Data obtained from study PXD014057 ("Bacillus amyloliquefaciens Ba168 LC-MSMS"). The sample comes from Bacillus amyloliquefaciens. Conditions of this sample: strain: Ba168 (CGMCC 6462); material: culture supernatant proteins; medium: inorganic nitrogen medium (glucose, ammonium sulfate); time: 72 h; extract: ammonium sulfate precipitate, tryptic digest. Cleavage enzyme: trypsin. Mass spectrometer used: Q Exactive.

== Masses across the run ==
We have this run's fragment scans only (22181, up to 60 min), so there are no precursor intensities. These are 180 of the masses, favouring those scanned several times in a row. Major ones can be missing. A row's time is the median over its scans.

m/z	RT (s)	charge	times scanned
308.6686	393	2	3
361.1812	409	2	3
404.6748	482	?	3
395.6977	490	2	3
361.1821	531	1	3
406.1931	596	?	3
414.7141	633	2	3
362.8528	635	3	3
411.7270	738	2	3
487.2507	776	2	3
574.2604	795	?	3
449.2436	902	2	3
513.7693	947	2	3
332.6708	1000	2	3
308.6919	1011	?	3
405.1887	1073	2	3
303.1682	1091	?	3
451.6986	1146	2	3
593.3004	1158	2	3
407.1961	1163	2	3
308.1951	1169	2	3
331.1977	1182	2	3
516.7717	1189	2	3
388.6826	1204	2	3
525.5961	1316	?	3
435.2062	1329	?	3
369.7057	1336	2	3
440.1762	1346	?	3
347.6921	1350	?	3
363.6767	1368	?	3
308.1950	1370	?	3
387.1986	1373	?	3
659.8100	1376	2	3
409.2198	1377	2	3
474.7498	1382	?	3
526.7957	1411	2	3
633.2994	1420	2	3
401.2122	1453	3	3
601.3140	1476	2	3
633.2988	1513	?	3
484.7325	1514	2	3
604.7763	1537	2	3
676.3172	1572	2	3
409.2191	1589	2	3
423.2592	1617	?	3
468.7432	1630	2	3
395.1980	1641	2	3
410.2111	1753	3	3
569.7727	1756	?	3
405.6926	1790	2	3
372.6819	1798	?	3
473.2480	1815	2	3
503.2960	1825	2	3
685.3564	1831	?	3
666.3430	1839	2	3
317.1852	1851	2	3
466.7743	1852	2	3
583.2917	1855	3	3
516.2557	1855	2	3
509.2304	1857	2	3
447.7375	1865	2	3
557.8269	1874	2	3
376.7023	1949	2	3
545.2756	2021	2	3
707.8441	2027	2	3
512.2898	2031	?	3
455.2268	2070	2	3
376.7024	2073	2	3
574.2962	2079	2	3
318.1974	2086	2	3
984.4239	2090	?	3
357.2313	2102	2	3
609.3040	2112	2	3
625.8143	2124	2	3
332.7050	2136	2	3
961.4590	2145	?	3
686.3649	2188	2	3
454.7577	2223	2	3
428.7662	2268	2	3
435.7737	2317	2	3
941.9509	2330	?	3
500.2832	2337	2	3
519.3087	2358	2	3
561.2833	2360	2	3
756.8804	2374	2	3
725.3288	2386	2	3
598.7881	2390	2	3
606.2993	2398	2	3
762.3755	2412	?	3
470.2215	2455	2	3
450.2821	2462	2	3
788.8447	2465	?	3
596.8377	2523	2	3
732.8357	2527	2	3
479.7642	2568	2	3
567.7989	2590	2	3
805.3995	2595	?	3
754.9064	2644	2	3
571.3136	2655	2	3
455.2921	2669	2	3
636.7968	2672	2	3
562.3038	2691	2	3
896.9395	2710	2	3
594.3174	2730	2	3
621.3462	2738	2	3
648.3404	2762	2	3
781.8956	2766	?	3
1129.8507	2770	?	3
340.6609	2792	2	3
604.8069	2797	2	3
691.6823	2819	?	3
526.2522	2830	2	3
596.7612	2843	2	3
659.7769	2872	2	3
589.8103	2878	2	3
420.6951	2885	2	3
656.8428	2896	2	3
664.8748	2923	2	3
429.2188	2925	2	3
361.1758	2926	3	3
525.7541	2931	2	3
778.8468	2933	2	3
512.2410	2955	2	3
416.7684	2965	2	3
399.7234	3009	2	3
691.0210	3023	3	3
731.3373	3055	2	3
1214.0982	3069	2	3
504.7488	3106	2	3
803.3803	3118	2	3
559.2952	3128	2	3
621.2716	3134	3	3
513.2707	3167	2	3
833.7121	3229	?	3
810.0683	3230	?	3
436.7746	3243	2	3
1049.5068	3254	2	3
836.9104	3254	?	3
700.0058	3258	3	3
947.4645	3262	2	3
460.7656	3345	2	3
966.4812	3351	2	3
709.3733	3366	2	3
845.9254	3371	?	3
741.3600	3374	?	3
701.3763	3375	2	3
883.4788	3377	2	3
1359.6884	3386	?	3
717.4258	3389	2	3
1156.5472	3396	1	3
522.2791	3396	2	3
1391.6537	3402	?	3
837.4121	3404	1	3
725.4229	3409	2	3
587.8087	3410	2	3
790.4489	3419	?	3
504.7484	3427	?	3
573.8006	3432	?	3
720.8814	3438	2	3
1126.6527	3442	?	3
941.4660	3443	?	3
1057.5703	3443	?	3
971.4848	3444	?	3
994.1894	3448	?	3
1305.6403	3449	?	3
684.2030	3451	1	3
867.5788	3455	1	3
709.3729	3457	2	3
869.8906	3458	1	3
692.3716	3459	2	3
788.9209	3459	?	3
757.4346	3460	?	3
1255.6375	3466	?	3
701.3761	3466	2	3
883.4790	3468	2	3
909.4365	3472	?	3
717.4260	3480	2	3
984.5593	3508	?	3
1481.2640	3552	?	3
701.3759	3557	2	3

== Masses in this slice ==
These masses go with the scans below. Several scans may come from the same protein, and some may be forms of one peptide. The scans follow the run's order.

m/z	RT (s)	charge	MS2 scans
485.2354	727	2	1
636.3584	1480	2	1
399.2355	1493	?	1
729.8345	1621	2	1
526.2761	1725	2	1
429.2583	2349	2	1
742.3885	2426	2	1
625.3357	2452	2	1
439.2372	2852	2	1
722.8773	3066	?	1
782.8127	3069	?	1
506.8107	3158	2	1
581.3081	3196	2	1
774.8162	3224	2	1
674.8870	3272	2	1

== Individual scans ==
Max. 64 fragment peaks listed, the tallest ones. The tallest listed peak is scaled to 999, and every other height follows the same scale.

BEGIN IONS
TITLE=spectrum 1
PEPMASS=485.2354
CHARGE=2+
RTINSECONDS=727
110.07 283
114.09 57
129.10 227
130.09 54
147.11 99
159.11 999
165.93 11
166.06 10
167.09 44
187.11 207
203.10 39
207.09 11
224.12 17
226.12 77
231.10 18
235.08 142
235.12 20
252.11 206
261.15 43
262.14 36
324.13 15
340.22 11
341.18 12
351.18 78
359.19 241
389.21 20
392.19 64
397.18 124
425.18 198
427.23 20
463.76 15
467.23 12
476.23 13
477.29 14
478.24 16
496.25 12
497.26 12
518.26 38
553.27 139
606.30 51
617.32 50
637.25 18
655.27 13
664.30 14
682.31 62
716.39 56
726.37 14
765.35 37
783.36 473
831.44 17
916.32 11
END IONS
Top hit: SVTEGHPDK
Match probability: 99%
From: S-adenosylmethionine synthase (metK, A0A0D7XTR5)
Peaks accounted for: 110.07 = imm. H | 129.10 = y1-18 | 130.09 = y1-17 | 147.11 = y1 | 159.11 = a2 | 187.11 = b2 | 203.10 = internal TE-28 | 231.10 = internal TE | 235.12 = internal HP | 262.14 = y2 | 324.13 = internal EGH | 341.18 = y3-18 | 359.19 = y3 | 392.19 = y7(2+) | 425.18 = internal TEGH | 476.23 = precursor-18(2+) | 478.24 = y4-18 | 496.25 = y4 | 553.27 = y5 | 664.30 = y6-18 | 682.31 = y6 | 765.35 = y7-18 | 783.36 = y7

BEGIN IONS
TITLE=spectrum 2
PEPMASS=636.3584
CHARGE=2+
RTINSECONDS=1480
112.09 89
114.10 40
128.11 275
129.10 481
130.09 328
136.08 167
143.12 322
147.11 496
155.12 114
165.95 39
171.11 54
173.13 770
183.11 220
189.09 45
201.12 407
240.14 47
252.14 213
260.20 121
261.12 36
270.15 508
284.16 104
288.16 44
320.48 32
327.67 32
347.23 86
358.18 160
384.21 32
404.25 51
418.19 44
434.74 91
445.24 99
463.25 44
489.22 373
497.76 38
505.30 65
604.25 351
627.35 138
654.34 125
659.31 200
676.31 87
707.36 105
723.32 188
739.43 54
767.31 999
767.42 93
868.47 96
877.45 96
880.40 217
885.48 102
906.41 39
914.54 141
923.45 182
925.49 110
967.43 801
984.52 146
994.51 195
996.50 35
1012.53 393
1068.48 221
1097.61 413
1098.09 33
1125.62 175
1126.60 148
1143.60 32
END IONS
Top hit: SNRPAQLTGSIK
Match probability: 99%
From: YwpF-like family protein (PV946_06295, A0AAP4DHI3)
Peaks accounted for: 112.09 = imm. R-17 | 129.10 = y1-18 | 130.09 = y1-17 | 147.11 = y1 | 260.20 = y2 | 327.67 = b6(2+) | 347.23 = y3 | 358.18 = b3 | 384.21 = b7(2+) | 404.25 = y4 | 434.74 = b8(2+) | 463.25 = b9(2+) | 497.76 = b10-18(2+) | 505.30 = y5 | 627.35 = precursor-18(2+) | 654.34 = b6 | 739.43 = a7 | 767.42 = b7 | 868.47 = b8 | 914.54 = y9 | 925.49 = b9 | 984.52 = a10 | 994.51 = b10-18 | 1012.53 = b10 | 1097.61 = a11 | 1125.62 = b11

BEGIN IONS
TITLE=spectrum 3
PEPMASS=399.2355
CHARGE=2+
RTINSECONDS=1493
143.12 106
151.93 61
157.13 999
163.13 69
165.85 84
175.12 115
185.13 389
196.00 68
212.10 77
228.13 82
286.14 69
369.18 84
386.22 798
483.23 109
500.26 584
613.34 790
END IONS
Top hit: ALLNPNR
Match probability: 95%
From: a variant or close relative of Indole-3-glycerol phosphate synthase (trpC, A2RH51)
Peaks accounted for: 157.13 = a2 | 175.12 = y1 | 185.13 = b2 | 212.10 = internal NP | 228.13 = internal LN | 369.18 = y3-17 | 386.22 = y3 | 483.23 = y4-17 | 500.26 = y4 | 613.34 = y5

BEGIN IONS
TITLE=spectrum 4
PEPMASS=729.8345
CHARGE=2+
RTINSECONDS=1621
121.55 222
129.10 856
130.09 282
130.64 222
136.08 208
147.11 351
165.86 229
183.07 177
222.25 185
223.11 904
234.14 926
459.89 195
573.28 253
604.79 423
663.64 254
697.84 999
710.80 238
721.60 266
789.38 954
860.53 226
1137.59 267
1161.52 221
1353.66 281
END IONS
Top hit: no confident match

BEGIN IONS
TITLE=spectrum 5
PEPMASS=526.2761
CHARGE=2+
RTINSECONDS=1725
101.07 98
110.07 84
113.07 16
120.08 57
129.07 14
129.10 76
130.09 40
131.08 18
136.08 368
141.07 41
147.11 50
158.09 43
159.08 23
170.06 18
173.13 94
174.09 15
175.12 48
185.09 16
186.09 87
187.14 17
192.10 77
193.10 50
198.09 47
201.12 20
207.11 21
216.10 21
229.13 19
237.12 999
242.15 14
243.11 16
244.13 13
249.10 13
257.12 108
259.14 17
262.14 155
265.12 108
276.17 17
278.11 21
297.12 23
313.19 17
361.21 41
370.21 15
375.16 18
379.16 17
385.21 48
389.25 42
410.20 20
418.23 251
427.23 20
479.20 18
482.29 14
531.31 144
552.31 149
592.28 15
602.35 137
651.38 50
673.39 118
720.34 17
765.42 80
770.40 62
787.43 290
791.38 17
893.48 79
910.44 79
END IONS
Top hit: TYNAAIGVDK
Match probability: 99%
From: Alkaline phosphatase (PV946_11755, A0AAP3YF59)
Peaks accounted for: 129.10 = y1-18 | 130.09 = y1-17 | 136.08 = imm. Y | 147.11 = y1 | 158.09 = internal NA-28 | 186.09 = internal NA | 237.12 = a2 | 242.15 = internal AIG | 244.13 = y2-18 | 257.12 = internal NAA | 262.14 = y2 | 265.12 = b2 | 278.11 = internal YN | 313.19 = internal AAIG | 361.21 = y3 | 370.21 = internal NAAI | 379.16 = b3 | 385.21 = y8-18(2+) | 418.23 = y4 | 531.31 = y5 | 602.35 = y6 | 673.39 = y7 | 770.40 = y8-17 | 787.43 = y8

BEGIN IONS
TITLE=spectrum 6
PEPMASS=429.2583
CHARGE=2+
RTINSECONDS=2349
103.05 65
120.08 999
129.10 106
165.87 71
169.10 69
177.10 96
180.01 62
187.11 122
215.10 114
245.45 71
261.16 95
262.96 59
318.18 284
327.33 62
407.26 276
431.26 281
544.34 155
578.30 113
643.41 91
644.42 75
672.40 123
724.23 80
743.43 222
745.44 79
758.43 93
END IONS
Top hit: VDVLLGGGK
Match probability: 99%
From: Alkaline phosphatase (PV946_11755, A0AAP3YF59)
Peaks accounted for: 129.10 = y1-18 | 187.11 = a2 | 215.10 = b2 | 261.16 = y3 | 318.18 = y4 | 431.26 = y5 | 544.34 = y6 | 643.41 = y7

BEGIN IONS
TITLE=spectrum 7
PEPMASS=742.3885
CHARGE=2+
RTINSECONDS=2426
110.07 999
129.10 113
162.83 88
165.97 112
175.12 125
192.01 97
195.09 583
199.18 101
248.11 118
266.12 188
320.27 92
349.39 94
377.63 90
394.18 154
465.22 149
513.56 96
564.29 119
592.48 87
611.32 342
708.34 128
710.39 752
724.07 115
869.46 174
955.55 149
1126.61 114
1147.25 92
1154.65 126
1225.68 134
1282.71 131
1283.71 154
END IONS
Top hit: HGAQAVLVGESLM(+15.99)R
Match probability: 99%
From: Indole-3-glycerol phosphate synthase (trpC, A2RH51)
Peaks accounted for: 110.07 = imm. H | 175.12 = y1 | 195.09 = b2 | 248.11 = b3-18 | 266.12 = b3 | 394.18 = b4 | 465.22 = b5 | 564.29 = b6 | 708.34 = y6 | 710.39 = precursor-64(2+) | 955.55 = y9-64 | 1154.65 = y11-64 | 1282.71 = y13-64 | 1283.71 = y13-64 isotope

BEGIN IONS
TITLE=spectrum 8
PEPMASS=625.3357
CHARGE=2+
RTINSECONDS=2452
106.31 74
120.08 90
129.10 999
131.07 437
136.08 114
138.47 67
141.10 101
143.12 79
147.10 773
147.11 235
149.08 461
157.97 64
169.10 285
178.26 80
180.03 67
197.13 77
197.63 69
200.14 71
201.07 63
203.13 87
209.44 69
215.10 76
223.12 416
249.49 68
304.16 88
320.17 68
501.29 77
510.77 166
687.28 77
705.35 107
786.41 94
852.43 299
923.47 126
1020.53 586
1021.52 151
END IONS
Top hit: KTPAFMADQIK
Match probability: 90%
From: Alkaline phosphatase (PV946_11755, A0AAP3YF59)
Peaks accounted for: 120.08 = imm. F | 129.10 = y1-18 | 147.11 = y1 | 510.77 = y9(2+) | 705.35 = y6 | 852.43 = y7 | 923.47 = y8 | 1020.53 = y9

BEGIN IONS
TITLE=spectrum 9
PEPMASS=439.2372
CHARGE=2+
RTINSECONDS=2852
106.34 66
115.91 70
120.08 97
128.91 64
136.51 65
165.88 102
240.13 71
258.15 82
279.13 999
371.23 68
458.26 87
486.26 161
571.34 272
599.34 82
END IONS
Top hit: KEDILPY
Match probability: 95%
From: S-adenosylmethionine synthase (metK, A0A0D7XTR5)
Peaks accounted for: 240.13 = b2-18 | 258.15 = b2 | 279.13 = y2 | 458.26 = a4 | 486.26 = b4 | 571.34 = a5 | 599.34 = b5

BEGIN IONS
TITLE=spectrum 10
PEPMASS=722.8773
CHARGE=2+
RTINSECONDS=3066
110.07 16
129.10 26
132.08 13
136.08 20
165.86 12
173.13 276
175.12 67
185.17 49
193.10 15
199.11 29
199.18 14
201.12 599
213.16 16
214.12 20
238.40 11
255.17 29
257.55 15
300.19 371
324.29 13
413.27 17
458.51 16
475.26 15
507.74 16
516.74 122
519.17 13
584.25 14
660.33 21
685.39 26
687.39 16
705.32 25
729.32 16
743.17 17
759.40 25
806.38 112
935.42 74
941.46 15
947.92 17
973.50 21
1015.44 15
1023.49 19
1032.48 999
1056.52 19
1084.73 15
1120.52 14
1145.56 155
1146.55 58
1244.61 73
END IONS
Top hit: SIVLPETC(+57.02)QIER
Match probability: 99%
From: Indole-3-glycerol phosphate synthase (trpC, A2RH51)
Peaks accounted for: 173.13 = a2 | 175.12 = y1 | 185.17 = internal IV-28 | 201.12 = b2 | 213.16 = internal IV | 300.19 = b3 | 413.27 = b4 | 507.74 = y8-18(2+) | 516.74 = y8(2+) | 705.32 = y5 | 729.32 = internal PETC(+57.02)QI | 806.38 = y6 | 935.42 = y7 | 1015.44 = y8-17 | 1032.48 = y8 | 1145.56 = y9 | 1244.61 = y10

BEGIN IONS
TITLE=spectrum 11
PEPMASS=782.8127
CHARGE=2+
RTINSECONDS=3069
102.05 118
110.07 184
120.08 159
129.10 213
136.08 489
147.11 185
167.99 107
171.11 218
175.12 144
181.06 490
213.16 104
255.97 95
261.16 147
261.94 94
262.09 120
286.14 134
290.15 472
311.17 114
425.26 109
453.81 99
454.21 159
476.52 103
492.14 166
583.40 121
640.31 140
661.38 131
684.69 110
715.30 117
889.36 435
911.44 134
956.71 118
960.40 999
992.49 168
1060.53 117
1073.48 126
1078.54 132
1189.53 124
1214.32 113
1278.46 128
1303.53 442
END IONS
Top hit: NM(+15.99)DDIASSYFDDR
Match probability: 99%
From: Alkaline phosphatase (PV946_11755, A0AAP3YF59)
Peaks accounted for: 120.08 = imm. F | 136.08 = imm. Y | 175.12 = y1 | 262.09 = b2 | 290.15 = y2 | 492.14 = b4 | 715.30 = y5 | 889.36 = y7 | 960.40 = y8 | 1073.48 = y9

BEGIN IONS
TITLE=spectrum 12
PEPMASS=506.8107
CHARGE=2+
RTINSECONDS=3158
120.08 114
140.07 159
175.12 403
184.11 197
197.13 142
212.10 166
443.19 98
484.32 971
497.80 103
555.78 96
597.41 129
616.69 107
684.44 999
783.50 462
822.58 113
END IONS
Top hit: QTVSLPVLR
Match probability: 99%
From: Indole-3-glycerol phosphate synthase (trpC, A2RH51)
Peaks accounted for: 175.12 = y1 | 197.13 = internal PV | 212.10 = b2-18 | 484.32 = y4 | 497.80 = precursor-18(2+) | 597.41 = y5 | 684.44 = y6 | 783.50 = y7

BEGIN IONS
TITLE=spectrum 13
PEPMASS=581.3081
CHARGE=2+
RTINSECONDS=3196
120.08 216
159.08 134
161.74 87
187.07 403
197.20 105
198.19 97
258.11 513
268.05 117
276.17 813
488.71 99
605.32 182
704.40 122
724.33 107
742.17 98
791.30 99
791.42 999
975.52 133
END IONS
Top hit: ADALSVLTDTR
Match probability: 99%
From: Indole-3-glycerol phosphate synthase (trpC, A2RH51)
Peaks accounted for: 159.08 = a2 | 187.07 = b2 | 258.11 = b3 | 276.17 = y2 | 605.32 = y5 | 704.40 = y6 | 791.42 = y7

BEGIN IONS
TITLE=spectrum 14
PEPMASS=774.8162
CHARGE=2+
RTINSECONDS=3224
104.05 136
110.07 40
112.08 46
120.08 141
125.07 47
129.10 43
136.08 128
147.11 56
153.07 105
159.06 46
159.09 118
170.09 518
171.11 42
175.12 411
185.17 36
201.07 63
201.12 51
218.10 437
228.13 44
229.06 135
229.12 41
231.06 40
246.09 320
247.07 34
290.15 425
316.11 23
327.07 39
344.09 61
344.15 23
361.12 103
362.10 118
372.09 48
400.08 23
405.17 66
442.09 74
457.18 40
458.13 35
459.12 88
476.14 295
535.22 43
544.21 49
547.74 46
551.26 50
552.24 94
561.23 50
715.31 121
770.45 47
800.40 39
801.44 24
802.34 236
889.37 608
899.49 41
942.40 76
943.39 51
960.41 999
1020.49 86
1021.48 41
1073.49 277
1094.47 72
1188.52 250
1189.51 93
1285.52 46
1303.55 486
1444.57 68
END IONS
Against scan 11, the neutral mass is about 15.99 Da lighter. The peaks in common include scan 11's y1, y2, y5, y7, y8 and y9. Shifted by that mass: that scan's b2 to 246.09, b4 to 476.14.
Top hit: NMDDIASSYFDDR
Match probability: 99%
From: Alkaline phosphatase (PV946_11755, A0AAP3YF59)
Peaks accounted for: 104.05 = imm. M | 120.08 = imm. F | 136.08 = imm. Y | 175.12 = y1 | 201.12 = internal DI-28 | 218.10 = a2 | 229.06 = b2-17 | 229.12 = internal DI | 231.06 = internal DD | 246.09 = b2 | 247.07 = internal MD | 290.15 = y2 | 344.09 = b3-17 | 344.15 = internal DDI | 361.12 = b3 | 362.10 = internal MDD | 405.17 = y3 | 458.13 = b4-18 | 459.12 = b4-17 | 476.14 = b4 | 535.22 = y4-17 | 552.24 = y4 | 715.31 = y5 | 802.34 = y6 | 889.37 = y7 | 942.40 = y8-18 | 943.39 = y8-17 | 960.41 = y8 | 1073.49 = y9 | 1188.52 = y10 | 1303.55 = y11

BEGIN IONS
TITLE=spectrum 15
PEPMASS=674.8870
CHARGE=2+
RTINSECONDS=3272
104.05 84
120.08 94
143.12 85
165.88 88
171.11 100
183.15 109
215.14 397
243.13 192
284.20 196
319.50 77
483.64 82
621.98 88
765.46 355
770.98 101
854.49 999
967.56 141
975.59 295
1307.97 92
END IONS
Top hit: ELMPLPISLAHK
Match probability: 80%
From: S-adenosylmethionine synthase (metK, A0A0D7XTR5), if the peptide is right
Peaks accounted for: 104.05 = imm. M | 215.14 = a2 | 243.13 = b2 | 765.46 = y7 | 975.59 = y9

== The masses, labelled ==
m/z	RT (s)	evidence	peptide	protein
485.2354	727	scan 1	SVTEGHPDK	metK
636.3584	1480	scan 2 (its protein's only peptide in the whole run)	SNRPAQLTGSIK	YwpF-like family protein (A0AAP4DHI3) (rests on one peptide)
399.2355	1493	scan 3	ALLNPNR	a variant or close relative of trpC
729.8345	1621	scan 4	not assigned	-
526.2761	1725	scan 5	TYNAAIGVDK	Alkaline phosphatase (A0AAP3YF59)
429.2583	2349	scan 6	VDVLLGGGK	Alkaline phosphatase (A0AAP3YF59)
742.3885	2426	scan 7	HGAQAVLVGESLM(+15.99)R	trpC
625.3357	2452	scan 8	KTPAFMADQIK	Alkaline phosphatase (A0AAP3YF59)
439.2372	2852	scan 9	KEDILPY	metK
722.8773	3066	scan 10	SIVLPETC(+57.02)QIER	trpC
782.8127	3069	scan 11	NM(+15.99)DDIASSYFDDR	Alkaline phosphatase (A0AAP3YF59)
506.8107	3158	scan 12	QTVSLPVLR	trpC
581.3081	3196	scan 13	ADALSVLTDTR	trpC
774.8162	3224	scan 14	NMDDIASSYFDDR	Alkaline phosphatase (A0AAP3YF59)
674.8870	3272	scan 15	ELMPLPISLAHK (uncertain)	metK, if the peptide is right

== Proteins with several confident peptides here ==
- Scans 1 and 9: 2 peptides of S-adenosylmethionine synthase (metK, A0A0D7XTR5). These scans cover residues 12-20 and 167-173 of its 400 residues. Scan 15 may belong here too.
- Scans 3, 7, 10, 12 and 13: 5 peptides of Indole-3-glycerol phosphate synthase (trpC, A2RH51) or of its close relatives.
- Scans 5, 6, 8, 11 and 14: 4 peptides of Alkaline phosphatase (PV946_11755, A0AAP3YF59). These scans cover residues 119-128, 172-184, 191-199 and 353-363 of its 459 residues.